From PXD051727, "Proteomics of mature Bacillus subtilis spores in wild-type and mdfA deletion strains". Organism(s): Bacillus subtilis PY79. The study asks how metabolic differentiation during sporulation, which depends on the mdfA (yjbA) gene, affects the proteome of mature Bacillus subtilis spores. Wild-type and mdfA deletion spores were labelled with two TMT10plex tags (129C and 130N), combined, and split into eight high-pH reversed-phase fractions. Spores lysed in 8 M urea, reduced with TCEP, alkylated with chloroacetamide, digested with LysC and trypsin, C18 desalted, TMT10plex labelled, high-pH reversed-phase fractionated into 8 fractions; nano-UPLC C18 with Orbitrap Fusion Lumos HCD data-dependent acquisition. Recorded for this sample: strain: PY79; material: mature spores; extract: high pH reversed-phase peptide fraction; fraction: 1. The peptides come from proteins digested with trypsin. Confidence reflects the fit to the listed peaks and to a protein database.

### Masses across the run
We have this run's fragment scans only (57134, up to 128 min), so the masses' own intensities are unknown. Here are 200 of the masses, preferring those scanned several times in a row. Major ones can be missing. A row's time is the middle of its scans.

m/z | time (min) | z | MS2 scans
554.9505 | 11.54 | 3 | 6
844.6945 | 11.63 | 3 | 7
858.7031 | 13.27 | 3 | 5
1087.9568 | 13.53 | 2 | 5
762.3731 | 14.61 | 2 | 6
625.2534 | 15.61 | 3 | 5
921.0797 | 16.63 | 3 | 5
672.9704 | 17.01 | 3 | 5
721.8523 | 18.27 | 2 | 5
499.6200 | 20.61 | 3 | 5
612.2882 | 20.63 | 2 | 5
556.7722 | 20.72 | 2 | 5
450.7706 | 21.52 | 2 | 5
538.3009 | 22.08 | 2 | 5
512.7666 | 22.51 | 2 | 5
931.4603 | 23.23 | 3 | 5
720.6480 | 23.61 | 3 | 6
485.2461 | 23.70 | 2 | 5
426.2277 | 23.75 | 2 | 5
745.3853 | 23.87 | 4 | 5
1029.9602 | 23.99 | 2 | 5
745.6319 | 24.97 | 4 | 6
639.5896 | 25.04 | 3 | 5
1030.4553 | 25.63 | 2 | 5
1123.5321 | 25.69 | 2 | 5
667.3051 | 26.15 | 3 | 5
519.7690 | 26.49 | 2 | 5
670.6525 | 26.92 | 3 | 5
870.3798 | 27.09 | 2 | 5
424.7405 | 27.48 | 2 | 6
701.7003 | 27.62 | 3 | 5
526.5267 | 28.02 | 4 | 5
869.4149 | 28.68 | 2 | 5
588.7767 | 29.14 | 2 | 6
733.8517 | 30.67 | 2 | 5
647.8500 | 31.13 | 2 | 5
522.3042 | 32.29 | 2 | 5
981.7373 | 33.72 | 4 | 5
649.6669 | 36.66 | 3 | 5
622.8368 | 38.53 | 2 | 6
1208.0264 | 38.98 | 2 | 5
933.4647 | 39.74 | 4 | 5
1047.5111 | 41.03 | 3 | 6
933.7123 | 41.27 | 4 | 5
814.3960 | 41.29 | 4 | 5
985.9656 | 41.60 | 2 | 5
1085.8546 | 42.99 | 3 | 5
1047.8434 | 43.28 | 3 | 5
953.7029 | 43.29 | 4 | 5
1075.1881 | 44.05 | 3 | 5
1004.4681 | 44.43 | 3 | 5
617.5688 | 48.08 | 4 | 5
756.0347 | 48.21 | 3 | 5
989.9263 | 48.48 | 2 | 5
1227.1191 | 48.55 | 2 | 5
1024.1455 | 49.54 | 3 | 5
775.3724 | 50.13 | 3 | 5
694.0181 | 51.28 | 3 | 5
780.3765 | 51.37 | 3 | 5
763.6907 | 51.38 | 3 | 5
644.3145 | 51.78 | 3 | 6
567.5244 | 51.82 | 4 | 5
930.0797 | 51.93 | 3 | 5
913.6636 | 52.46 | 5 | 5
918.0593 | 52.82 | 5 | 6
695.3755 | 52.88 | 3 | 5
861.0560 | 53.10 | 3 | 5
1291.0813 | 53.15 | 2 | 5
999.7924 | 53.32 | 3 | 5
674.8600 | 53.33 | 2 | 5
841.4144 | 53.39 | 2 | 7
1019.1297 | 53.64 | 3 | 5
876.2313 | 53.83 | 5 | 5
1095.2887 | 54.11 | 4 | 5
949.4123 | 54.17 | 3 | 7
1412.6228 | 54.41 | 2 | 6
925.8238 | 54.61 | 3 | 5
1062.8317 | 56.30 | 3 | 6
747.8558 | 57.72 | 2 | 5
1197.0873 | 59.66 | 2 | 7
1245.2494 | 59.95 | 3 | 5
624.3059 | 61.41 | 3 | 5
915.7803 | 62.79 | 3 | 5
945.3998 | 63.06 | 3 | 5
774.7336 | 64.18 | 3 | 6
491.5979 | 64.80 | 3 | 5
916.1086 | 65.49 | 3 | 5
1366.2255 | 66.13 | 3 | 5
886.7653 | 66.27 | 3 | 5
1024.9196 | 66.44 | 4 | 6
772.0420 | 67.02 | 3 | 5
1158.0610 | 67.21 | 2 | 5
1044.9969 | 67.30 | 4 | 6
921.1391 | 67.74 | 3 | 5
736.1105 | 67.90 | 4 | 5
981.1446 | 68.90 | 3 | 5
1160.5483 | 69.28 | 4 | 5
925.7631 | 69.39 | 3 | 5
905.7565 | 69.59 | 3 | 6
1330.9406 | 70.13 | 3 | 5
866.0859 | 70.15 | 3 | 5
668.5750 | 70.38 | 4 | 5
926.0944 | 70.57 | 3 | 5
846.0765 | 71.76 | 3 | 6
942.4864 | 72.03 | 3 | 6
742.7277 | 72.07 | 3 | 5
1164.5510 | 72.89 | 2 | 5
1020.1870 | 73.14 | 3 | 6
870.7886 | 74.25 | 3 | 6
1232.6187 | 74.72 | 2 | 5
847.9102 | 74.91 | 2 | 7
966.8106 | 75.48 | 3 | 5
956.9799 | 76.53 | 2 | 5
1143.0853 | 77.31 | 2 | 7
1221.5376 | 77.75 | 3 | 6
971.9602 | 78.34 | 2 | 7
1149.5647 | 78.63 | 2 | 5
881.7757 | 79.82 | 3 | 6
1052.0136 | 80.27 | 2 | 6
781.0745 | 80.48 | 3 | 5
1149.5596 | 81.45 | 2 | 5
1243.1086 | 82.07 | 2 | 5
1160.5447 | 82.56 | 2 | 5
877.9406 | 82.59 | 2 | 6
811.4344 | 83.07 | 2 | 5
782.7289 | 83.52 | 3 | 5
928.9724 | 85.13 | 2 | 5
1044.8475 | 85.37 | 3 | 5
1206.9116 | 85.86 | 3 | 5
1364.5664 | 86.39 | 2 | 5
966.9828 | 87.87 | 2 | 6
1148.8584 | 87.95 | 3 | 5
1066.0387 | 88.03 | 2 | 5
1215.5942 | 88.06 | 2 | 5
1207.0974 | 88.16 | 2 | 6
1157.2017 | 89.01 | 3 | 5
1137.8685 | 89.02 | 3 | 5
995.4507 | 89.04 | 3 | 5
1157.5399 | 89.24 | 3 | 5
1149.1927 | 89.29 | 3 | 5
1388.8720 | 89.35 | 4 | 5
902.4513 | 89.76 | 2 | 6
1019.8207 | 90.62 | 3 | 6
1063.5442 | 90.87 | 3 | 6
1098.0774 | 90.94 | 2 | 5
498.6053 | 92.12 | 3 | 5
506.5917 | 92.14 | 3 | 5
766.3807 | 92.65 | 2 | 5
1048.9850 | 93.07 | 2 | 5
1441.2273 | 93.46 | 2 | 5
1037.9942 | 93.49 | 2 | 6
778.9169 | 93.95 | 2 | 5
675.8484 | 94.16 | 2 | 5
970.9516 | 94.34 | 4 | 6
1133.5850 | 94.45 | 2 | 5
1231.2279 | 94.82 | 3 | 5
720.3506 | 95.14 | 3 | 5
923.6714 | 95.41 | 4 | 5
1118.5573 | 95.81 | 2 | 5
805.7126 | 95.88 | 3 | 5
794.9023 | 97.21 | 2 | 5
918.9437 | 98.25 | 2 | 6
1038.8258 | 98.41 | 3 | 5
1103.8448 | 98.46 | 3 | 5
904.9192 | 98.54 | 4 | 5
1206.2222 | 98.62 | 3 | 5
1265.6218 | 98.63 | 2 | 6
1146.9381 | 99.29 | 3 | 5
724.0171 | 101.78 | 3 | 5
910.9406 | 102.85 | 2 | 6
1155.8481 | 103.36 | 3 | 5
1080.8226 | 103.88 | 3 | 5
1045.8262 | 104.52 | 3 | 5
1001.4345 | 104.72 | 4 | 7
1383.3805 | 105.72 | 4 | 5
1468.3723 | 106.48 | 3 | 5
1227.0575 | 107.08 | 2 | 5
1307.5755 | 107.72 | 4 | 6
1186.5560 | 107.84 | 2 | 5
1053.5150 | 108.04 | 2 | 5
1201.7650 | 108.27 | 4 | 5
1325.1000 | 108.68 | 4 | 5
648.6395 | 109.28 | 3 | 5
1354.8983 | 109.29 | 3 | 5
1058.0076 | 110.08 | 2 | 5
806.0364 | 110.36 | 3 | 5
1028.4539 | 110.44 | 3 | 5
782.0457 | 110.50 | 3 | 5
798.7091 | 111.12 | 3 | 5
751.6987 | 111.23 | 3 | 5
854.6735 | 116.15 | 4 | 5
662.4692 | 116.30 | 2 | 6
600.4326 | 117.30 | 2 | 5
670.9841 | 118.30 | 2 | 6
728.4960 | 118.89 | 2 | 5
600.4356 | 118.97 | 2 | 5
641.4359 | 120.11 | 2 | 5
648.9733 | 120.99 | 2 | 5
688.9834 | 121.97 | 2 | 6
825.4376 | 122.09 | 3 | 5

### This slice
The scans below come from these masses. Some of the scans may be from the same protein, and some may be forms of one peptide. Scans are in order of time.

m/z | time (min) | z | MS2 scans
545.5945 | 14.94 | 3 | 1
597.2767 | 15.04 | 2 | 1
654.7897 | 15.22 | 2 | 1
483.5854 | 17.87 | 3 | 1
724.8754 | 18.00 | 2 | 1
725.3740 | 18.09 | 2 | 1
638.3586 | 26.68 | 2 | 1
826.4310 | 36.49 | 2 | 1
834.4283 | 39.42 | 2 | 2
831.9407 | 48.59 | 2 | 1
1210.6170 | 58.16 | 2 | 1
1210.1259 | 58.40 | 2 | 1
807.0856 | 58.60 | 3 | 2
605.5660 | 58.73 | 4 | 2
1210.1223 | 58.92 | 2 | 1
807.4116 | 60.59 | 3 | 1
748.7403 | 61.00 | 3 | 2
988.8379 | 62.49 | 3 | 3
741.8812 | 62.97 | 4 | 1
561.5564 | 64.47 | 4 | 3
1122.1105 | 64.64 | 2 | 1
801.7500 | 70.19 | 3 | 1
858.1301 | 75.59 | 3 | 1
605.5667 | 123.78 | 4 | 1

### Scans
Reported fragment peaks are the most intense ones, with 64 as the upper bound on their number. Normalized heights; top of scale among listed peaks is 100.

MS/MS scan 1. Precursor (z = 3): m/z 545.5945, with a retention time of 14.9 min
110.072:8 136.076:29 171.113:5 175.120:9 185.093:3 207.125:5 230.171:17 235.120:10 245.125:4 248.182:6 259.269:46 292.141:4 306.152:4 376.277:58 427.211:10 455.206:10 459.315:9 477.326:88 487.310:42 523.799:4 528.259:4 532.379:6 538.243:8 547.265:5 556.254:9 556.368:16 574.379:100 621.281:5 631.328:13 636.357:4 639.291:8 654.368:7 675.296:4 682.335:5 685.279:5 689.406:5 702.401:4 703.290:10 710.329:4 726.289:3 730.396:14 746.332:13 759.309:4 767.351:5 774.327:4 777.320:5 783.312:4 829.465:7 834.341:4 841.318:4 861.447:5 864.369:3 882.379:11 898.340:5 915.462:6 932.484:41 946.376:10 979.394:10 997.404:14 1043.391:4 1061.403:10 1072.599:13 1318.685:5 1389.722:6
Putative peptide: YGPHTM[+15.9949]AGDDPTK[+229.1629]
Assignment confidence: 99%
Protein: Pyruvate dehydrogenase E1 component subunit alpha (pdhA, P21881)
Peak annotations: immonium H 110.072; immonium Y 136.076; PH-CO internal 207.125; intact tag 230.171; PH internal 235.120; GPH internal 292.141; y1 376.277; a4 427.211; b4 455.206; y2-H2O 459.315; y2 477.326; a5 528.259; b5-H2O 538.243; b5 556.254; y3-H2O 556.368; y3 574.379; b6-CH4SO 639.291; a6 675.296; b6-H2O 685.279; y4 689.406; b6 703.290; b7-CH4SO 710.329; a7 746.332; b8-CH4SO 767.351; b7 774.327; y6 861.447; b9-CH4SO 882.379; y7-NH3 915.462; b9 946.376; b10-CH4SO 997.404; b10-H2O 1043.391; b10 1061.403

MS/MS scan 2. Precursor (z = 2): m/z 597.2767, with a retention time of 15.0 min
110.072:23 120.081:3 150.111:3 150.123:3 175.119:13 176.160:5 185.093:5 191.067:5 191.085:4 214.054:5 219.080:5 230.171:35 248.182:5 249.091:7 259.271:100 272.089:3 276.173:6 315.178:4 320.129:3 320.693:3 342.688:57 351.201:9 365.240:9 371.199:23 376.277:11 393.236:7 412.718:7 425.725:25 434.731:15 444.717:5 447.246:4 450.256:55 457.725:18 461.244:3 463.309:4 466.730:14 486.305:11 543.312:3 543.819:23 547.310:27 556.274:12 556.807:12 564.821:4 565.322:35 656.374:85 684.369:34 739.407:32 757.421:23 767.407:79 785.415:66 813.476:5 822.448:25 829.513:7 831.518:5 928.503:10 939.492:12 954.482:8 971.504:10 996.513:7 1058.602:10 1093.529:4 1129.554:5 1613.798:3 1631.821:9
Putative peptide: [+229.1629]-YGPHTM[+15.9949]AGD
Assignment confidence: 99%
Protein: Pyruvate dehydrogenase E1 component subunit alpha (pdhA, P21881)
Peak annotations: immonium H 110.072; y2 191.067; intact tag 230.171; TM[+15.9949]A internal 320.129; b4^2 342.688; a1 365.240; b1 393.236; b2 450.256; b6-H2O^2 457.725; b6^2 466.730; b3 547.310; a4 656.374; b4 684.369; a5 757.421; b5-H2O 767.407; b5 785.415; b7-CH4SO 939.492; b8-CH4SO 996.513

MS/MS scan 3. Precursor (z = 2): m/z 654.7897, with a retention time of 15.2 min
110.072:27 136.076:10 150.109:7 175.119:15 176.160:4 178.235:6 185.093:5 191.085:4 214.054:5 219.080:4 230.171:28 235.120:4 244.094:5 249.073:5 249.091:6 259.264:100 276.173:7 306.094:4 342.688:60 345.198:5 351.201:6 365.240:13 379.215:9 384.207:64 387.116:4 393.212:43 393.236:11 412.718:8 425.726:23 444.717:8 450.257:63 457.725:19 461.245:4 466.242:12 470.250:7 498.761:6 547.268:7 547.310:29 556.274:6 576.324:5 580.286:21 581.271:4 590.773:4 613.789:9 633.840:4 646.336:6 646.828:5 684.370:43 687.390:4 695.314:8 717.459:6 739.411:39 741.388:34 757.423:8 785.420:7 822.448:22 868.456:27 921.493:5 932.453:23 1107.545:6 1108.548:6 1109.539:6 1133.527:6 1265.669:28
Against scan 2, this peptide measures about 115.03 Da heavier. Shared peaks include that scan's b1, b2, b3, b4 and b5. Shifted by that mass: scan 2's y2 to 306.094 (y3 here).
Putative peptide: [+229.1629]-YGPHTM[+15.9949]AGDD
Assignment confidence: 99%
Protein: Pyruvate dehydrogenase E1 component subunit alpha (pdhA, P21881)
Peak annotations: immonium H 110.072; immonium Y 136.076; intact tag 230.171; AGD internal 244.094; y2 249.073; y3 306.094; a1 365.240; b5-H2O^2 384.207; b5^2 393.212; b1 393.236; b2 450.257; b6-H2O^2 457.725; b3 547.310; b4 684.370; a5 757.423; b5 785.420; b6-CH4SO 868.456; b6 932.453

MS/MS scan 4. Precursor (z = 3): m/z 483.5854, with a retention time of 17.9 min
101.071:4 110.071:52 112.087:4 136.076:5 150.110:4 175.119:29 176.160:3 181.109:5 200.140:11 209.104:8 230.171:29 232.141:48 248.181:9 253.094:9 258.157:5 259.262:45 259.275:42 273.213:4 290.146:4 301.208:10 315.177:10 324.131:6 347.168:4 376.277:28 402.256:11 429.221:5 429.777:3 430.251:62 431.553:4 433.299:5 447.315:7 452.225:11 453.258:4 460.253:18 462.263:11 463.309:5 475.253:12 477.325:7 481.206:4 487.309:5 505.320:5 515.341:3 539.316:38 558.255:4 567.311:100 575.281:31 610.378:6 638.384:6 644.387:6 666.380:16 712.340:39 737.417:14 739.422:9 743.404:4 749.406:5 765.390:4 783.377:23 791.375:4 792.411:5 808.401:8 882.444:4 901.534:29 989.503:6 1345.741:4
Putative peptide: [+229.1629]-AEHVAHDLDGR
Assignment confidence: 99%
Protein: Threonylcarbamoyl-AMP synthase (ywlC, P39153)
Peak annotations: immonium H 110.071; immonium R-NH3 112.087; y1 175.119; AH-CO internal 181.109; AH internal 209.104; intact tag 230.171; y2 232.141; HD internal 253.094; a1 273.213; b1 301.208; AHD internal 324.131; y3 347.168; a2 402.256; b2 430.251; y4 460.253; HDLD internal 481.206; a3 539.316; y5-NH3 558.255; b3 567.311; y5 575.281; a4 638.384; b4 666.380; y6 712.340; b5 737.417; y7 783.377; y8 882.444; b7 989.503

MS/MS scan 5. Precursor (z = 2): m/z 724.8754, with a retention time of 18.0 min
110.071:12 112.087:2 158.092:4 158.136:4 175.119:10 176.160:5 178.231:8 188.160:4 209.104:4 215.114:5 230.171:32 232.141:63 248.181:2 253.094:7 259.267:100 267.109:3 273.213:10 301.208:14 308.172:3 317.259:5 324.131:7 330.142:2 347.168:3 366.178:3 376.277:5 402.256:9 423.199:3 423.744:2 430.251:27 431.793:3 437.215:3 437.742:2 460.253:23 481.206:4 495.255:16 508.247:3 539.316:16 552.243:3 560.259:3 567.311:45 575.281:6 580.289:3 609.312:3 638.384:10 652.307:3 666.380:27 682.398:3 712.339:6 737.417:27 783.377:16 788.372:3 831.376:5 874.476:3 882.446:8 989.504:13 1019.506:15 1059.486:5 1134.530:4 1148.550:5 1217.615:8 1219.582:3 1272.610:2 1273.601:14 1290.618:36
The same neutral mass as scan 4, at another charge and at about the same time. Recurring here: that scan's y1, y2, y3, y4, y5, y6, y7 and y8.
Putative peptide: [+229.1629]-AEHVAHDLDGR
Assignment confidence: 99%
Protein: Threonylcarbamoyl-AMP synthase (ywlC, P39153)
Peak annotations: immonium H 110.071; immonium R-NH3 112.087; y1-NH3 158.092; y1 175.119; AH internal 209.104; y2-NH3 215.114; intact tag 230.171; y2 232.141; HD internal 253.094; EH internal 267.109; a1 273.213; b1 301.208; HVA internal 308.172; AHD internal 324.131; y3-NH3 330.142; y3 347.168; EHV internal 366.178; a2 402.256; VAHD internal 423.199; b2 430.251; EHVA internal 437.215; b6^2 437.742; y4 460.253; HDLD internal 481.206; b7^2 495.255; a3 539.316; b3 567.311; y5 575.281; b9^2 609.312; a4 638.384; b4 666.380; y6 712.339; b5 737.417; y7 783.377; b6 874.476; y8 882.446; b7 989.504; y9 1019.506; y10 1148.550; b9 1217.615

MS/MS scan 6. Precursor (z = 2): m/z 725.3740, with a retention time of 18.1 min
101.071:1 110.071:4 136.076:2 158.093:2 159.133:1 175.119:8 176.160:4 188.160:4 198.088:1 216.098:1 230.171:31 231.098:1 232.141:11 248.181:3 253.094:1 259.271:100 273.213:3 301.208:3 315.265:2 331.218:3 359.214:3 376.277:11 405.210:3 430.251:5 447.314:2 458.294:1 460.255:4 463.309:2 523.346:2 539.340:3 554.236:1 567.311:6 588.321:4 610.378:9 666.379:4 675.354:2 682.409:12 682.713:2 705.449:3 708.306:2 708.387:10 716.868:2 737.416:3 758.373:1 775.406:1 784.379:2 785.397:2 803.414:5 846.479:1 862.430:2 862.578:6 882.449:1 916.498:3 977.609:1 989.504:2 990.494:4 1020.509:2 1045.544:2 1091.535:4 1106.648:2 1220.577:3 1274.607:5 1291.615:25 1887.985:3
Putative peptide: [+229.1629]-AEHVAHDLDGR isolated at M+1
Assignment confidence: 99%
Protein: Threonylcarbamoyl-AMP synthase (ywlC, P39153)
Peak annotations: immonium H 110.071; y1-NH3 158.093; y1 175.119; intact tag 230.171; y2 232.141; a1 273.213; b1 301.208; b2 430.251; y4 460.255; b3 567.311; b4 666.379; b5 737.416; y8 882.449; b7 989.504

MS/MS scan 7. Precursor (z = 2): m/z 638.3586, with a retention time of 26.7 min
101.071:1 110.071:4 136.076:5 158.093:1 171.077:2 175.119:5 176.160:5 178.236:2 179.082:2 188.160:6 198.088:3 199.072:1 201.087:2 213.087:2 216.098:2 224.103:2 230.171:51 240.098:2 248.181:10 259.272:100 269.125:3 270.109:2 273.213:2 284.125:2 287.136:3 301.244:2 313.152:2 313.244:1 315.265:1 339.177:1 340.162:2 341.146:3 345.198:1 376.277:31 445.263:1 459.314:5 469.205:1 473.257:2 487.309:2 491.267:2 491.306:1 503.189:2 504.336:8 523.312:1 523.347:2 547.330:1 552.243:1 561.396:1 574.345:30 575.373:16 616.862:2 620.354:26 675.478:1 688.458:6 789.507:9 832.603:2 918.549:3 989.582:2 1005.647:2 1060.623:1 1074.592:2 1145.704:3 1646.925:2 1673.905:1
Putative peptide: QSAAETIAQK[+229.1629]
Assignment confidence: 99%
Protein: Pyruvate dehydrogenase E1 component subunit alpha (pdhA, P21881)
Peak annotations: a1 101.071; b2-H2O 198.088; b2-NH3 199.072; b2 216.098; intact tag 230.171; b3-H2O 269.125; b3-NH3 270.109; b3 287.136; b4-H2O 340.162; b4-NH3 341.146; y1 376.277; b5-H2O 469.205; y2-NH3 487.309; y2 504.336; y3 575.373; y4 688.458; y5 789.507; y6 918.549; y7 989.582; y8 1060.623

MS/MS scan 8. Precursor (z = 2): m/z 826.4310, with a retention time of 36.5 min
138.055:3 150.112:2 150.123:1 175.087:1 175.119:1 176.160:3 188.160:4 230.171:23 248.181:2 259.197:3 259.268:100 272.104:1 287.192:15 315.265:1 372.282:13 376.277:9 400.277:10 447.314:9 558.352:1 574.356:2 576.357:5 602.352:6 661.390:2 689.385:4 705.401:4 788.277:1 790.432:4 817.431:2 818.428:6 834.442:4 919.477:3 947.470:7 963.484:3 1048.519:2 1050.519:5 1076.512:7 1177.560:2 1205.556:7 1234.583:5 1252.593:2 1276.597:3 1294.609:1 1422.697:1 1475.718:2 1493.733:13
Putative peptide: [+229.1629]-GLW[+15.9949]SEEEEAK[+229.1629]
Assignment confidence: 90%
Protein: Pyruvate dehydrogenase E1 component subunit alpha (pdhA, P21881)
Peak annotations: intact tag 230.171; a1 259.197; b1 287.192; a2 372.282; y1 376.277; b2 400.277; y2 447.314; y3-H2O 558.352; a3 574.356; y3 576.357; b3 602.352; a4 661.390; b4 689.385; y4 705.401; a5 790.432; prec-H2O^2 817.431; b5 818.428; y5 834.442; a6 919.477; b6 947.470; y6 963.484; a7 1048.519; y7 1050.519; b7 1076.512; a8 1177.560; b8 1205.556; y8-H2O 1234.583; y8 1252.593; b9 1276.597

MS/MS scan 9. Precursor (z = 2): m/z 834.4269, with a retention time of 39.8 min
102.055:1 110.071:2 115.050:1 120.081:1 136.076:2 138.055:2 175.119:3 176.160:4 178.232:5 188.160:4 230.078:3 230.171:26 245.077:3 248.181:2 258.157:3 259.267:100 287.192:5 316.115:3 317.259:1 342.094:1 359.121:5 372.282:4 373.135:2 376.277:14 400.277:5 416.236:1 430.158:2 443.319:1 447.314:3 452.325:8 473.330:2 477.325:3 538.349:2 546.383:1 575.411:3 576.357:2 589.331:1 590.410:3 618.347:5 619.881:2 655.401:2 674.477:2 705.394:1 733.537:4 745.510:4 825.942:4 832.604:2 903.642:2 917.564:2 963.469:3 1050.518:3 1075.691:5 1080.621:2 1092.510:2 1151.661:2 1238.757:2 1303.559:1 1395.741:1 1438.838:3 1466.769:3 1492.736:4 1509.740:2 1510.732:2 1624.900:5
Against scan 8, the neutral mass is about 15.99 Da heavier. Shared peaks include that scan's b1, b2, y1, y2, y3, y4 and y7. Moved by the same mass: scan 8's b3 to 618.347, b6 to 963.469, b7 to 1092.510.
Putative peptide: [+229.1629]-GLW[+31.9898]SEEEEAK[+229.1629]
Assignment confidence: 90%
Protein: Pyruvate dehydrogenase E1 component subunit alpha (pdhA, P21881)
Peak annotations: immonium E 102.055; intact tag 230.171; b1 287.192; a2 372.282; y1 376.277; b2 400.277; y2 447.314; y3 576.357; b3 618.347; y4 705.394; b6 963.469; y7 1050.518; b7 1092.510

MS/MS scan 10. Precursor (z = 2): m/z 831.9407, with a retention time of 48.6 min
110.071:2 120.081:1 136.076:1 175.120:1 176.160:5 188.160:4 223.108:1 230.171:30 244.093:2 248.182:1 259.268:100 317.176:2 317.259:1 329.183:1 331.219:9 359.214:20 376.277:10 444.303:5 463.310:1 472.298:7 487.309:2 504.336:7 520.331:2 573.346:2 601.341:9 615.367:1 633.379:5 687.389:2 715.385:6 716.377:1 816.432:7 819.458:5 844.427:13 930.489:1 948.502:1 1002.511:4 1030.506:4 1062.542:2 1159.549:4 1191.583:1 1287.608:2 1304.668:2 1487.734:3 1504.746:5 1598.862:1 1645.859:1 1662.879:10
Putative peptide: [+229.1629]-EIENEWEQK[+229.1629]
Assignment confidence: 99%
Protein: Pyruvate dehydrogenase E1 component subunit alpha (pdhA, P21881)
Peak annotations: intact tag 230.171; a1 331.219; b1 359.214; y1 376.277; a2 444.303; b2 472.298; y2-NH3 487.309; y2 504.336; a3 573.346; b3 601.341; y3-H2O 615.367; y3 633.379; a4 687.389; b4 715.385; a5 816.432; y4 819.458; b5 844.427; y5-H2O 930.489; y5 948.502; a6 1002.511; b6 1030.506; y6 1062.542; b7 1159.549; y7 1191.583; b8 1287.608; y8 1304.668; prec 1662.879

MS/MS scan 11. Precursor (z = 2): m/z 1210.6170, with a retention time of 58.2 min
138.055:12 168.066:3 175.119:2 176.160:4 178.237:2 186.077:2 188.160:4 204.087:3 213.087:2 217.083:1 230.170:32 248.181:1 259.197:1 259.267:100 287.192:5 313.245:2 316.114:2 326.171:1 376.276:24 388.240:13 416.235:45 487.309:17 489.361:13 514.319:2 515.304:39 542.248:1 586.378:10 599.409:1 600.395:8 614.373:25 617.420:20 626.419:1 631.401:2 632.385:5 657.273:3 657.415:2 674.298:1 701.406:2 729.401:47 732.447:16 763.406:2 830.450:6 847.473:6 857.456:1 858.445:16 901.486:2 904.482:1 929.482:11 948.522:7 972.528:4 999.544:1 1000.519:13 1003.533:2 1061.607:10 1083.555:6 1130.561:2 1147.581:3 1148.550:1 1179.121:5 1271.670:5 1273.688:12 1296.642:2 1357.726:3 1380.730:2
Putative peptide: [+229.1629]-GEVVN[+0.9840]EAAM[+15.9949]PDLTDDQLK[+229.1629]
Assignment confidence: 99%
Protein: Pyruvate dehydrogenase E1 component subunit alpha (pdhA, P21881)
Peak annotations: PD internal 213.087; TD internal 217.083; intact tag 230.170; a1 259.197; b1 287.192; N[+0.9840]EA internal 316.114; PDL internal 326.171; y1 376.276; a2 388.240; b2 416.235; a3 487.309; y2 489.361; b3 515.304; PDLTD internal 542.248; a4 586.378; y3-H2O 599.409; y3-NH3 600.395; b4 614.373; y3 617.420; PDLTDD internal 657.273; a5 701.406; b5 729.401; y4 732.447; y5-NH3 830.450; y5 847.473; b6 858.445; a7 901.486; b7 929.482; y6 948.522; a8 972.528; b8 1000.519; y7 1061.607; b9-CH4SO 1083.555; y9 1273.688

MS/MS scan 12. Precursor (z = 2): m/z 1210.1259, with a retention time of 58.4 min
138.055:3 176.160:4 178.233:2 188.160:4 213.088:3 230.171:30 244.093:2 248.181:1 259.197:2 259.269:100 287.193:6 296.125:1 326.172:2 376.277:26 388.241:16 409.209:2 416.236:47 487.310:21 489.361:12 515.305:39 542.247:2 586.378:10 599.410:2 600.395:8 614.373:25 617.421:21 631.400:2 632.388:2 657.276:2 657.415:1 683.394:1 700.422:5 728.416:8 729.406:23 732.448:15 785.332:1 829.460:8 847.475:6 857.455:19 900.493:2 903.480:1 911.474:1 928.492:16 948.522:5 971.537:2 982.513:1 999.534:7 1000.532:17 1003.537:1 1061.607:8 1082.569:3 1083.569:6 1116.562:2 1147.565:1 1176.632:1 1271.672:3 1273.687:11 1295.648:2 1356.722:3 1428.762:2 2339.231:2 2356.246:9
Against scan 11, this peptide measures about 0.98 Da lighter. Recurring here: that scan's y1, y2, y3, y4, y5, y6, y7 and y9. Moved by the same mass: that scan's b5 to 728.416, b6 to 857.455, b7 to 928.492, b8 to 999.534.
Putative peptide: [+229.1629]-GEVVNEAAM[+15.9949]PDLTDDQLK[+229.1629]
Assignment confidence: 99%
Protein: Pyruvate dehydrogenase E1 component subunit alpha (pdhA, P21881)
Peak annotations: PD internal 213.088; intact tag 230.171; NE internal 244.093; a1 259.197; b1 287.193; PDL internal 326.172; y1 376.277; a2 388.241; b2 416.236; a3 487.310; y2 489.361; b3 515.305; PDLTD internal 542.247; a4 586.378; y3-H2O 599.410; y3-NH3 600.395; b4 614.373; y3 617.421; PDLTDD internal 657.276; a5 700.422; b5 728.416; y4 732.448; y5-H2O 829.460; y5 847.475; b6 857.455; b7-NH3 911.474; b7 928.492; y6 948.522; a8 971.537; b8-NH3 982.513; b8 999.534; y7 1061.607; b9-CH4SO 1082.569; y8 1176.632; y9 1273.687; y10-CH4SO 1356.722

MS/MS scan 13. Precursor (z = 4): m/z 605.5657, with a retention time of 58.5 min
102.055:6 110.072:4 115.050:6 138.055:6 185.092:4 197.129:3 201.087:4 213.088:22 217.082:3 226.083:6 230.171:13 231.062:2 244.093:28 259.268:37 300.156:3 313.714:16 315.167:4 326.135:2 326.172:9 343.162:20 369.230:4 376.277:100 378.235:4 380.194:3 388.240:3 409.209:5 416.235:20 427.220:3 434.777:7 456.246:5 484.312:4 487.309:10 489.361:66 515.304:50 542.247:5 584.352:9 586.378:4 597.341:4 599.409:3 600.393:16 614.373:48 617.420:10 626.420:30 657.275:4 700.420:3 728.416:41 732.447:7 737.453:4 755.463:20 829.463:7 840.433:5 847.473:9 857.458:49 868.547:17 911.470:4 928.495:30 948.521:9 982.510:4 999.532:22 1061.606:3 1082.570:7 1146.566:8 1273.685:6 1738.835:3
The same neutral mass as scan 12, at another charge and at about the same time. The peaks in common include that scan's y1, y2, y3, y4, y5, y6, y7 and y9.
Putative peptide: [+229.1629]-GEVVNEAAM[+15.9949]PDLTDDQLK[+229.1629]
Assignment confidence: 99%
Protein: Pyruvate dehydrogenase E1 component subunit alpha (pdhA, P21881)
Peak annotations: immonium E 102.055; PD-CO internal 185.092; EA internal 201.087; PD internal 213.088; TD internal 217.082; NE-H2O internal 226.083; intact tag 230.171; DD internal 231.062; NE internal 244.093; PDL internal 326.172; VNE internal 343.162; y1 376.277; a2 388.240; b2 416.235; PDLT internal 427.220; a3 487.309; y2 489.361; b3 515.304; PDLTD internal 542.247; a4 586.378; y3-H2O 599.409; y3-NH3 600.393; b4 614.373; y3 617.420; PDLTDD internal 657.275; a5 700.420; b5 728.416; y4 732.447; y5-H2O 829.463; b6-NH3 840.433; y5 847.473; b6 857.458; b7-NH3 911.470; b7 928.495; y6 948.521; b8-NH3 982.510; b8 999.532; y7 1061.606; b9-CH4SO 1082.570; b9 1146.566; y9 1273.685; b15-CH4SO 1738.835

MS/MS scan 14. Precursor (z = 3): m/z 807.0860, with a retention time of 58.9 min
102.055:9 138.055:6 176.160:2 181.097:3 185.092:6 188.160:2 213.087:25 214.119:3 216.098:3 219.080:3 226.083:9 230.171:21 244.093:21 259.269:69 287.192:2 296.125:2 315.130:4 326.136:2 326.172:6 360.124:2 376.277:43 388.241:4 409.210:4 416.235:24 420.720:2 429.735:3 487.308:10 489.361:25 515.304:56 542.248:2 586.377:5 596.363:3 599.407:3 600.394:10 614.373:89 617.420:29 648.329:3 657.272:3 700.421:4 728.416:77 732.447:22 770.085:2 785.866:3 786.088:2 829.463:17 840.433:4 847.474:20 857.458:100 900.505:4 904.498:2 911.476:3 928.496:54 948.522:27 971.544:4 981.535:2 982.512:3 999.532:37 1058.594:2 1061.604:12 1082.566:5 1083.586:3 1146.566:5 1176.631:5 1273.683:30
The same neutral mass as scan 12, in a different charge state and at about the same time. Recurring here: scan 12's y2, y3, y4, y5, y6, y7, y8 and y9.
Putative peptide: [+229.1629]-GEVVNEAAM[+15.9949]PDLTDDQLK[+229.1629]
Assignment confidence: 99%
Protein: Pyruvate dehydrogenase E1 component subunit alpha (pdhA, P21881)
Peak annotations: immonium E 102.055; PD-CO internal 185.092; PD internal 213.087; VN internal 214.119; NE-CO internal 216.098; AM[+15.9949] internal 219.080; NE-H2O internal 226.083; intact tag 230.171; NE internal 244.093; b1 287.192; NEA internal 315.130; PDL internal 326.172; M[+15.9949]PD internal 360.124; y1 376.277; a2 388.241; b2 416.235; a3 487.308; y2 489.361; b3 515.304; PDLTD internal 542.248; a4 586.377; b4-H2O 596.363; y3-H2O 599.407; y3-NH3 600.394; b4 614.373; y3 617.420; PDLTDD internal 657.272; a5 700.421; b5 728.416; y4 732.447; y5-H2O 829.463; b6-NH3 840.433; y5 847.474; b6 857.458; a7 900.505; b7-NH3 911.476; b7 928.496; y6 948.522; a8 971.544; b8-NH3 982.512; b8 999.532; y7 1061.604; b9-CH4SO 1082.566; b9 1146.566; y8 1176.631; y9 1273.683

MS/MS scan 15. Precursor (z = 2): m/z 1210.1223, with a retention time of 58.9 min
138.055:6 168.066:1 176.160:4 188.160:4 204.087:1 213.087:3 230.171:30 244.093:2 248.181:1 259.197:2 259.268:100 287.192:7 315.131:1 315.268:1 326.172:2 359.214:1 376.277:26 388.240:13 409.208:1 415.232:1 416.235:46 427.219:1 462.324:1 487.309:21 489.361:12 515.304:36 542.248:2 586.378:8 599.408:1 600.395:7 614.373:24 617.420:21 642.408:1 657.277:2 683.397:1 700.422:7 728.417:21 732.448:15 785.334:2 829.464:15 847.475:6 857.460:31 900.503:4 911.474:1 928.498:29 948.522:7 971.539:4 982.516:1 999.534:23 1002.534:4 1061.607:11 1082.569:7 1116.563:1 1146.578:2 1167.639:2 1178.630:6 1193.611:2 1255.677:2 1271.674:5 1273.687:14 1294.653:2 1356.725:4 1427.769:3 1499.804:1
The same neutral mass as scan 13, in a different charge state and at about the same time. The peaks in common include that scan's y1, y2, y3, y4, y5, y6, y7 and y9.
Putative peptide: [+229.1629]-GEVVNEAAM[+15.9949]PDLTDDQLK[+229.1629]
Assignment confidence: 99%
Protein: Pyruvate dehydrogenase E1 component subunit alpha (pdhA, P21881)
Peak annotations: PD internal 213.087; intact tag 230.171; NE internal 244.093; a1 259.197; b1 287.192; NEA internal 315.131; PDL internal 326.172; y1 376.277; a2 388.240; b2 416.235; PDLT internal 427.219; a3 487.309; y2 489.361; b3 515.304; PDLTD internal 542.248; a4 586.378; y3-H2O 599.408; y3-NH3 600.395; b4 614.373; y3 617.420; PDLTDD internal 657.277; a5 700.422; b5 728.417; y4 732.448; y5-H2O 829.464; y5 847.475; b6 857.460; a7 900.503; b7-NH3 911.474; b7 928.498; y6 948.522; a8 971.539; b8-NH3 982.516; b8 999.534; y7 1061.607; b9-CH4SO 1082.569; b9 1146.578; y9-H2O 1255.677; y9 1273.687; b11-CH4SO 1294.653; y10-CH4SO 1356.725; y11-CH4SO 1427.769

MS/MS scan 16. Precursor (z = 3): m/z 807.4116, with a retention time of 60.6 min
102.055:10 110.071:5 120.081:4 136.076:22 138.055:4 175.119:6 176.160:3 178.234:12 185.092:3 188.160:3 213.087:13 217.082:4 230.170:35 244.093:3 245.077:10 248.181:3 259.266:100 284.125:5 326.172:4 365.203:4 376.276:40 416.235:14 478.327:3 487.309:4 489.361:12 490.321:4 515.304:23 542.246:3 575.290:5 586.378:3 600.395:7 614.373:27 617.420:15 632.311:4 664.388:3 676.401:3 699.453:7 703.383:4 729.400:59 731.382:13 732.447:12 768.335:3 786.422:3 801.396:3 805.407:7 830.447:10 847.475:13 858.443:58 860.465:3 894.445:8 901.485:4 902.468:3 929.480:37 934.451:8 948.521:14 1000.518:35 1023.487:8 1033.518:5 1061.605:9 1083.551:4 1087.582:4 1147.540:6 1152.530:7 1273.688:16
Same neutral mass as scan 11, at another charge, but 2 min later. Shared peaks include that scan's y1, y2, y3, y4, y5, y6, y7 and y9.
Putative peptide: [+229.1629]-GEVVN[+0.9840]EAAM[+15.9949]PDLTDDQLK[+229.1629]
Assignment confidence: 99%
Protein: Pyruvate dehydrogenase E1 component subunit alpha (pdhA, P21881)
Peak annotations: immonium E 102.055; PD-CO internal 185.092; PD internal 213.087; TD internal 217.082; intact tag 230.170; DQ internal 244.093; N[+0.9840]E internal 245.077; PDL internal 326.172; y1 376.276; b2 416.235; a3 487.309; y2 489.361; b3 515.304; PDLTD internal 542.246; a4 586.378; y3-NH3 600.395; b4 614.373; y3 617.420; b5 729.400; y4 732.447; y5-NH3 830.447; y5 847.475; b6 858.443; a7 901.485; b7 929.480; y6 948.521; b8 1000.518; y7 1061.605; b9-CH4SO 1083.551; y9 1273.688

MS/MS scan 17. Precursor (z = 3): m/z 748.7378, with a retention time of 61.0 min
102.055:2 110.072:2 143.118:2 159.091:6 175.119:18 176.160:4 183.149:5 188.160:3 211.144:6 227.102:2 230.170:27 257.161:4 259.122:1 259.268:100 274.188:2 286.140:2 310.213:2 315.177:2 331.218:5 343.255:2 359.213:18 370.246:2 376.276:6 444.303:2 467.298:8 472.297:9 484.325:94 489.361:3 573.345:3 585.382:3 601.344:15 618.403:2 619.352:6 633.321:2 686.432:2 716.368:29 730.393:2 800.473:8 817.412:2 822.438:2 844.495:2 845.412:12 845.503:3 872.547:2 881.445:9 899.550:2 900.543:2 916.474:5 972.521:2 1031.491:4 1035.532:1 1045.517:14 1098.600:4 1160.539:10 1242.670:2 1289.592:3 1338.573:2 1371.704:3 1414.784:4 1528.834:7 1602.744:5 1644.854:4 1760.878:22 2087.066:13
Relative to scan 10, the neutral mass is about 581.32 Da heavier. Recurring here: scan 10's b1, b2 and b3.
Putative peptide: [+229.1629]-EIEN[+0.9840]EWEQK[+229.1629]DPLVR
Assignment confidence: 99%
Protein: Pyruvate dehydrogenase E1 component subunit alpha (pdhA, P21881)
Peak annotations: immonium E 102.055; immonium W 159.091; y1 175.119; PL-CO internal 183.149; PL internal 211.144; intact tag 230.170; y2-NH3 257.161; y2 274.188; PLV internal 310.213; a1 331.218; b1 359.213; y3-NH3 370.246; a2 444.303; y4-NH3 467.298; b2 472.297; y4 484.325; a3 573.345; b3 601.344; b4 716.368; EQK[+229.1629]D internal 730.393; a5 817.412; y11^2 822.438; b5 845.412; b6 1031.491; b7 1160.539; y10 1528.834; b10 1760.878

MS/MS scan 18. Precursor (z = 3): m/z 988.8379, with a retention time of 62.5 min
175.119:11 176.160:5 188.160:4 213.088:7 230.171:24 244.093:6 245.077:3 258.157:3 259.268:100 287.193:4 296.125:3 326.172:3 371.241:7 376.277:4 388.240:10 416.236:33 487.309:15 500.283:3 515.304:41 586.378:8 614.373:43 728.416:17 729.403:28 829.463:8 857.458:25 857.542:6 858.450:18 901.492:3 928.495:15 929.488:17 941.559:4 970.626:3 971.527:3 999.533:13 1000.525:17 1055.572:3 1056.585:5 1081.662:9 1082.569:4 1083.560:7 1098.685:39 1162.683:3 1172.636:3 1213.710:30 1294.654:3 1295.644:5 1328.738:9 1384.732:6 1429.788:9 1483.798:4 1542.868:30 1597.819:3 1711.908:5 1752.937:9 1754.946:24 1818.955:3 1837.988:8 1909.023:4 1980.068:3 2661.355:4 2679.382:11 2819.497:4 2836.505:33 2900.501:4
Against scan 12, this peptide measures about 545.25 Da heavier. The peaks in common include scan 12's b1, b2, b3, b4, b5, b6, b7 and b8. Moved by the same mass: that scan's y3 to 1162.683 (y7 here), y9 to 1818.955 (y13 here).
Putative peptide: [+229.1629]-GEVVNEAAM[+15.9949]PDLTDDQLK[+229.1629]ELM[+15.9949]R
Assignment confidence: 99%
Protein: Pyruvate dehydrogenase E1 component subunit alpha (pdhA, P21881)
Peak annotations: y1 175.119; intact tag 230.171; y2-CH4SO 258.157; b1 287.193; PDL internal 326.172; y3-CH4SO 371.241; a2 388.240; b2 416.236; a3 487.309; y4-CH4SO 500.283; b3 515.304; a4 586.378; b4 614.373; b5 728.416; a6 829.463; b6 857.458; y5-CH4SO 857.542; b7 928.495; y6-CH4SO 970.626; b8 999.533; b9-CH4SO 1082.569; y7-CH4SO 1098.685; y7 1162.683; y8-CH4SO 1213.710; b11-CH4SO 1294.654; y9-CH4SO 1328.738; y10-CH4SO 1429.788; y11-CH4SO 1542.868; y13-CH4SO 1754.946; y13 1818.955

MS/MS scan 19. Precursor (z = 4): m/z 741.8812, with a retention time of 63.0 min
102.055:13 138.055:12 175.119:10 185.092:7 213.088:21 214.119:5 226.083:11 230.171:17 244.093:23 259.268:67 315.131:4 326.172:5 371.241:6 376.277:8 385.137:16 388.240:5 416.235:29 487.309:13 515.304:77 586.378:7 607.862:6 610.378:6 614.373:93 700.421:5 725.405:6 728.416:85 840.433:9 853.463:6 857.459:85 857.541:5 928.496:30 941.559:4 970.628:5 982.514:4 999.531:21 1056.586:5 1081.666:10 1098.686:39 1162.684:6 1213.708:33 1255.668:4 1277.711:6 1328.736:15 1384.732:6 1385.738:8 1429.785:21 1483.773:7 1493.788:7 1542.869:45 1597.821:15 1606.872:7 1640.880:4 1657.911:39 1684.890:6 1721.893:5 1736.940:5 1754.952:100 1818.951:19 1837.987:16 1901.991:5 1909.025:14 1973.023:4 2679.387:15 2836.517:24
The same neutral mass as scan 18, at another charge and at about the same time. The peaks in common include that scan's b4, b5, b6, b7, b8, y1, y7 and y13.
Putative peptide: [+229.1629]-GEVVNEAAM[+15.9949]PDLTDDQLK[+229.1629]ELM[+15.9949]R
Assignment confidence: 99%
Protein: Pyruvate dehydrogenase E1 component subunit alpha (pdhA, P21881)
Peak annotations: immonium E 102.055; y1 175.119; PD-CO internal 185.092; PD internal 213.088; VN internal 214.119; NE-H2O internal 226.083; intact tag 230.171; NE internal 244.093; NEA internal 315.131; PDL internal 326.172; y3-CH4SO 371.241; a2 388.240; b2 416.235; a3 487.309; b3 515.304; a4 586.378; b4 614.373; a5 700.421; b5 728.416; b6-NH3 840.433; b6 857.459; y5-CH4SO 857.541; b7 928.496; y6-CH4SO 970.628; b8-NH3 982.514; b8 999.531; y7-CH4SO 1098.686; y7 1162.684; y8-CH4SO 1213.708; y8 1277.711; y9-CH4SO 1328.736; y10-CH4SO 1429.785; y10 1493.788; y11-CH4SO 1542.869; y11 1606.872; y12 1721.893; y13-CH4SO 1754.952; y13 1818.951; y14-CH4SO 1901.991; y15-CH4SO 1973.023

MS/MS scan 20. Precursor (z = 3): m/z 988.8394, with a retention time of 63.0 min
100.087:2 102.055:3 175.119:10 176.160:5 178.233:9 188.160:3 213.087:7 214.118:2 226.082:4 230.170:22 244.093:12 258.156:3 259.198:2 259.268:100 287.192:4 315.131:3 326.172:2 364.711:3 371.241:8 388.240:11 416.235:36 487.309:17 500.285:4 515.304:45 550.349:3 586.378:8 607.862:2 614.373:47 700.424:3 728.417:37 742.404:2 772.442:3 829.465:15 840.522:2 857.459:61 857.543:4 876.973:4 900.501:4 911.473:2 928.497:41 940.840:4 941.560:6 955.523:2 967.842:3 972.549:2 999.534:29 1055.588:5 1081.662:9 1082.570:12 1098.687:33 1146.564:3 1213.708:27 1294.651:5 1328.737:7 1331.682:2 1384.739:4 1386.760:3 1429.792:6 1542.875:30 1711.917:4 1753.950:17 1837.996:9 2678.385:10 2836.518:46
Same neutral mass as scan 19, at another charge and at about the same time. Recurring here: scan 19's b2, b3, b4, b5, b6, b7, b8 and y1.
Putative peptide: [+229.1629]-GEVVNEAAM[+15.9949]PDLTDDQLK[+229.1629]ELM[+15.9949]R
Assignment confidence: 90%
Protein: Pyruvate dehydrogenase E1 component subunit alpha (pdhA, P21881)
Peak annotations: immonium E 102.055; y1 175.119; PD internal 213.087; VN internal 214.118; NE-H2O internal 226.082; intact tag 230.170; NE internal 244.093; y2-CH4SO 258.156; a1 259.198; b1 287.192; NEA internal 315.131; PDL internal 326.172; y3-CH4SO 371.241; a2 388.240; b2 416.235; a3 487.309; y4-CH4SO 500.285; b3 515.304; a4 586.378; b4 614.373; a5 700.424; b5 728.417; a6 829.465; b6 857.459; y5-CH4SO 857.543; a7 900.501; b7-NH3 911.473; b7 928.497; b8 999.534; b9-CH4SO 1082.570; y7-CH4SO 1098.687; b9 1146.564; y8-CH4SO 1213.708; b11-CH4SO 1294.651; y9-CH4SO 1328.737; y10-CH4SO 1429.792; y11-CH4SO 1542.875

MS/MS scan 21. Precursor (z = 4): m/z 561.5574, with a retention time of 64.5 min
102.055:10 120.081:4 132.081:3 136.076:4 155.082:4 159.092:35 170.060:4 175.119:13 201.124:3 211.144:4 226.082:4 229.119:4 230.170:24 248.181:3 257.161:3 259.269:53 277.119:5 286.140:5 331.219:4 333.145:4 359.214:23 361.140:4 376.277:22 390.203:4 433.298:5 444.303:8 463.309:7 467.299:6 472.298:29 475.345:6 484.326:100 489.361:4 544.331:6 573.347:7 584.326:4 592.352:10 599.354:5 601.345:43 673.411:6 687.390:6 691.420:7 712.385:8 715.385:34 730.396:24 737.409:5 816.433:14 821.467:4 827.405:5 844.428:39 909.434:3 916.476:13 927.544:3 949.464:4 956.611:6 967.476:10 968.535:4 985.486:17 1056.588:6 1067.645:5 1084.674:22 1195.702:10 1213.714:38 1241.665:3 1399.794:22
Compared with scan 17, the neutral mass is about 0.99 Da lighter. The peaks in common include that scan's b1, b2, b3, y1 and y4. Shifted by that mass: scan 17's b4 to 715.385, b5 to 844.428.
Putative peptide: [+229.1629]-EIENEWEQK[+229.1629]DPLVR
Assignment confidence: 99%
Protein: Pyruvate dehydrogenase E1 component subunit alpha (pdhA, P21881)
Peak annotations: immonium E 102.055; immonium W 159.092; y1 175.119; PL internal 211.144; intact tag 230.170; y2-NH3 257.161; a1 331.219; b1 359.214; a2 444.303; y4-NH3 467.299; b2 472.298; y4 484.326; a3 573.347; y5 599.354; b3 601.345; a4 687.390; b4 715.385; EQK[+229.1629]D internal 730.396; a5 816.433; b5-NH3 827.405; b5 844.428; y6 956.611; y7-NH3 1067.645; y7 1084.674; y8-H2O 1195.702; y8 1213.714; y9 1399.794

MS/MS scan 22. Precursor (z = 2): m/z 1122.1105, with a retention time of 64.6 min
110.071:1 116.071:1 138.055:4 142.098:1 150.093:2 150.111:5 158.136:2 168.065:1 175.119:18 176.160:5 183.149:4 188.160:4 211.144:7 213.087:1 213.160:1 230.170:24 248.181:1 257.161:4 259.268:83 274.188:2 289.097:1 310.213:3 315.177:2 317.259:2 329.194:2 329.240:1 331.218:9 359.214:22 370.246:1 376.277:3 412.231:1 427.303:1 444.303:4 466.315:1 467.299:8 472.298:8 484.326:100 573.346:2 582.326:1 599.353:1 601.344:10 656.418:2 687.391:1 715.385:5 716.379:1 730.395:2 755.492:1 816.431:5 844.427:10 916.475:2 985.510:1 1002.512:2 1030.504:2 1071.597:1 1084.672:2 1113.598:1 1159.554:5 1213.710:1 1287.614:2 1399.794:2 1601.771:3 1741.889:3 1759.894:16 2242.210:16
Same neutral mass as scan 21, in a different charge state and at about the same time. Shared peaks include that scan's b4, b5, y1, y4, y5, y7, y8 and y9.
Putative peptide: [+229.1629]-EIENEWEQK[+229.1629]DPLVR
Assignment confidence: 99%
Protein: Pyruvate dehydrogenase E1 component subunit alpha (pdhA, P21881)
Peak annotations: y1 175.119; PL-CO internal 183.149; PL internal 211.144; DP internal 213.087; LV internal 213.160; intact tag 230.170; y2-NH3 257.161; y2 274.188; PLV internal 310.213; a1 331.218; b1 359.214; y3-NH3 370.246; a2 444.303; y4-H2O 466.315; y4-NH3 467.299; b2 472.298; y4 484.326; a3 573.346; y5-NH3 582.326; y5 599.353; b3 601.344; a4 687.391; b4 715.385; EQK[+229.1629]D internal 730.395; a5 816.431; b5 844.427; a6 1002.512; b6 1030.504; y7 1084.672; prec-NH3^2 1113.598; b7 1159.554; y8 1213.710; b8 1287.614; y9 1399.794; b10-H2O 1741.889; b10 1759.894

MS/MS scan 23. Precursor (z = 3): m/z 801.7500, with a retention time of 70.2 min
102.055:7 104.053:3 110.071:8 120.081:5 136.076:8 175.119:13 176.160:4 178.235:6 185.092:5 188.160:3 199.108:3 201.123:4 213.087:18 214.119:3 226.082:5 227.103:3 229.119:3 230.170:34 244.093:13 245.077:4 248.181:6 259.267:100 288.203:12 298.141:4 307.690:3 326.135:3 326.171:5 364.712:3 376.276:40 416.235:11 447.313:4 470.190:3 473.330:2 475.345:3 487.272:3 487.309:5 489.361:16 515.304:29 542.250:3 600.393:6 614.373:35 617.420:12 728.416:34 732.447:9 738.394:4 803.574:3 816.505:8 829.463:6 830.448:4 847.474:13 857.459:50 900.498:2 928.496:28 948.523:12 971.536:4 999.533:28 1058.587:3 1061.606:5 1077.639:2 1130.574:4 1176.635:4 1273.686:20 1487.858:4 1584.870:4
Compared with scan 15, this peptide measures about 16.00 Da lighter. The peaks in common include that scan's y1, y2, y3, y4, y5, y6, y7 and y9. Moved by the same mass: that scan's b9 to 1130.574.
Putative peptide: [+229.1629]-GEVVNEAAMPDLTDDQLK[+229.1629]
Assignment confidence: 99%
Protein: Pyruvate dehydrogenase E1 component subunit alpha (pdhA, P21881)
Peak annotations: immonium E 102.055; immonium M 104.053; PD-CO internal 185.092; EV-CO internal 201.123; PD internal 213.087; VN internal 214.119; NE-H2O internal 226.082; EV internal 229.119; intact tag 230.170; NE internal 244.093; PDL internal 326.171; y1 376.276; b2 416.235; a3 487.309; y2 489.361; b3 515.304; PDLTD internal 542.250; y3-NH3 600.393; b4 614.373; y3 617.420; b5 728.416; y4 732.447; y11^2 738.394; y5-H2O 829.463; y5-NH3 830.448; y5 847.474; b6 857.459; a7 900.498; b7 928.496; y6 948.523; a8 971.536; b8 999.533; y7 1061.606; b9 1130.574; y8 1176.635; y9 1273.686

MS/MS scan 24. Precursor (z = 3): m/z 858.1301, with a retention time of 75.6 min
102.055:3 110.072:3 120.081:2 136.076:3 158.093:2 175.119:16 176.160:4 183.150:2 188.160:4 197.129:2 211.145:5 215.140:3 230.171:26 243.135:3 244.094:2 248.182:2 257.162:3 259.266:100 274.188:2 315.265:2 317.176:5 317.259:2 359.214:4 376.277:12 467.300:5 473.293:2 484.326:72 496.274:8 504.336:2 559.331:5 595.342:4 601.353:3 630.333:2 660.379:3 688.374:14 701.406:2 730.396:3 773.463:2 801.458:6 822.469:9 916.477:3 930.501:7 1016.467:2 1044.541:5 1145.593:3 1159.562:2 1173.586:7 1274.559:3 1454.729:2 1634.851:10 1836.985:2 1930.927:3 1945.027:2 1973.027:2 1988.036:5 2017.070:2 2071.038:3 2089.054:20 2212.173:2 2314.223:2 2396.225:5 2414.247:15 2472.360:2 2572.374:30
Against scan 22, this peptide measures about 329.16 Da heavier. Recurring here: that scan's y1, y2 and y4. Moved by the same mass: scan 22's b1 to 688.374 (b3 here), b2 to 801.458 (b4 here), b3 to 930.501 (b5 here), b4 to 1044.541 (b6 here), b5 to 1173.586 (b7 here).
Putative peptide: [+229.1629]-TK[+100.0160]EIENEWEQK[+229.1629]DPLVR
Assignment confidence: 90%
Protein: Pyruvate dehydrogenase E1 component subunit alpha (pdhA, P21881)
Peak annotations: immonium E 102.055; y1-NH3 158.093; y1 175.119; intact tag 230.171; y2-NH3 257.162; y2 274.188; y4-NH3 467.300; y4 484.326; b2 559.331; QK[+229.1629]D internal 601.353; a3 660.379; b3 688.374; EQK[+229.1629]D internal 730.396; a4 773.463; b4 801.458; b5 930.501; b6 1044.541; a7 1145.593; b7 1173.586; b12-H2O 2071.038; b12 2089.054; prec 2572.374

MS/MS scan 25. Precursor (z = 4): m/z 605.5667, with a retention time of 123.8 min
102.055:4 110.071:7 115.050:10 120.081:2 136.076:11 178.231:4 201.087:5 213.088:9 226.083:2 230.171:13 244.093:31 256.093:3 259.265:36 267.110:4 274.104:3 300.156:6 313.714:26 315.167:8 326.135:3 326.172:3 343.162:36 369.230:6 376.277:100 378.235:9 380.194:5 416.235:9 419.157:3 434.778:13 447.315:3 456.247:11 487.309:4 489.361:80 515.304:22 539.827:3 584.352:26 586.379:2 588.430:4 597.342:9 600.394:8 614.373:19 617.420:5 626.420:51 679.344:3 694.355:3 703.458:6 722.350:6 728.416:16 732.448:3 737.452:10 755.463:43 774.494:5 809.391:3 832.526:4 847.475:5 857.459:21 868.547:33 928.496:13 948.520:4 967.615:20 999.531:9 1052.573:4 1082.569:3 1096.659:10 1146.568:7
The same neutral mass as scan 12, in a different charge state, but 65 min later. Shared peaks include that scan's b7, b8, y1, y2, y3, y4, y5 and y6.
Putative peptide: [+229.1629]-GEVVNEAAM[+15.9949]PDLTDDQLK[+229.1629]
Assignment confidence: 99%
Protein: Pyruvate dehydrogenase E1 component subunit alpha (pdhA, P21881)
Peak annotations: immonium E 102.055; intact tag 230.171; PDL internal 326.172; VNE internal 343.162; y1 376.277; b2 416.235; a3 487.309; y2 489.361; b3 515.304; a4 586.379; y3-NH3 600.394; b4 614.373; y3 617.420; b5 728.416; y4 732.448; y5 847.475; b6 857.459; b7 928.496; y6 948.520; b8 999.531; b9-CH4SO 1082.569; b9 1146.568

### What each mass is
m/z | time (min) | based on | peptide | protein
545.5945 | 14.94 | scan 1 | YGPHTM[+15.9949]AGDDPTK[+229.1629] | pdhA
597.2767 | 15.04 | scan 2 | [+229.1629]-YGPHTM[+15.9949]AGD | pdhA
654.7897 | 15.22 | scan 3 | [+229.1629]-YGPHTM[+15.9949]AGDD | pdhA
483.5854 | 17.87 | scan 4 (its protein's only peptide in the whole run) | [+229.1629]-AEHVAHDLDGR | ywlC (rests on one peptide)
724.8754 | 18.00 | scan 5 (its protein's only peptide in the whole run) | [+229.1629]-AEHVAHDLDGR | ywlC (rests on one peptide)
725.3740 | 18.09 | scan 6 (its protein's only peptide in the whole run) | [+229.1629]-AEHVAHDLDGR isolated at M+1 | ywlC (rests on one peptide)
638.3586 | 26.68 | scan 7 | QSAAETIAQK[+229.1629] | pdhA
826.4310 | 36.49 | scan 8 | [+229.1629]-GLW[+15.9949]SEEEEAK[+229.1629] | pdhA
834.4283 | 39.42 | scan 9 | [+229.1629]-GLW[+31.9898]SEEEEAK[+229.1629] | pdhA
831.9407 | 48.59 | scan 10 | [+229.1629]-EIENEWEQK[+229.1629] | pdhA
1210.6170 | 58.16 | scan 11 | [+229.1629]-GEVVN[+0.9840]EAAM[+15.9949]PDLTDDQLK[+229.1629] | pdhA
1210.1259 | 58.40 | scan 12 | [+229.1629]-GEVVNEAAM[+15.9949]PDLTDDQLK[+229.1629] | pdhA
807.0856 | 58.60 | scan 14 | [+229.1629]-GEVVNEAAM[+15.9949]PDLTDDQLK[+229.1629] | pdhA
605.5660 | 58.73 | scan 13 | [+229.1629]-GEVVNEAAM[+15.9949]PDLTDDQLK[+229.1629] | pdhA
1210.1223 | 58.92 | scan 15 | [+229.1629]-GEVVNEAAM[+15.9949]PDLTDDQLK[+229.1629] | pdhA
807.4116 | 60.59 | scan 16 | [+229.1629]-GEVVN[+0.9840]EAAM[+15.9949]PDLTDDQLK[+229.1629] | pdhA
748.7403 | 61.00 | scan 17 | [+229.1629]-EIEN[+0.9840]EWEQK[+229.1629]DPLVR | pdhA
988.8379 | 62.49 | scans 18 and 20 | [+229.1629]-GEVVNEAAM[+15.9949]PDLTDDQLK[+229.1629]ELM[+15.9949]R | pdhA
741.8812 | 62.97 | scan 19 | [+229.1629]-GEVVNEAAM[+15.9949]PDLTDDQLK[+229.1629]ELM[+15.9949]R | pdhA
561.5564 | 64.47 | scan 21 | [+229.1629]-EIENEWEQK[+229.1629]DPLVR | pdhA
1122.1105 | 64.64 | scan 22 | [+229.1629]-EIENEWEQK[+229.1629]DPLVR | pdhA
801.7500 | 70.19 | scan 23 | [+229.1629]-GEVVNEAAMPDLTDDQLK[+229.1629] | pdhA
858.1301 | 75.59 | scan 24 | [+229.1629]-TK[+100.0160]EIENEWEQK[+229.1629]DPLVR | pdhA
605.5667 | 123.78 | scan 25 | [+229.1629]-GEVVNEAAM[+15.9949]PDLTDDQLK[+229.1629] | pdhA

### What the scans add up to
- Scans 1, 2, 3, 7, 8, 9, 10, 11, 12, 13, 14, 15, 16, 17, 18, 19, 20, 21, 22, 23, 24 and 25: 10 peptides of Pyruvate dehydrogenase E1 component subunit alpha (pdhA, P21881). These scans cover residues 33-54, 216-225, 271-283, 286-301 and 310-319 of its 371 residues.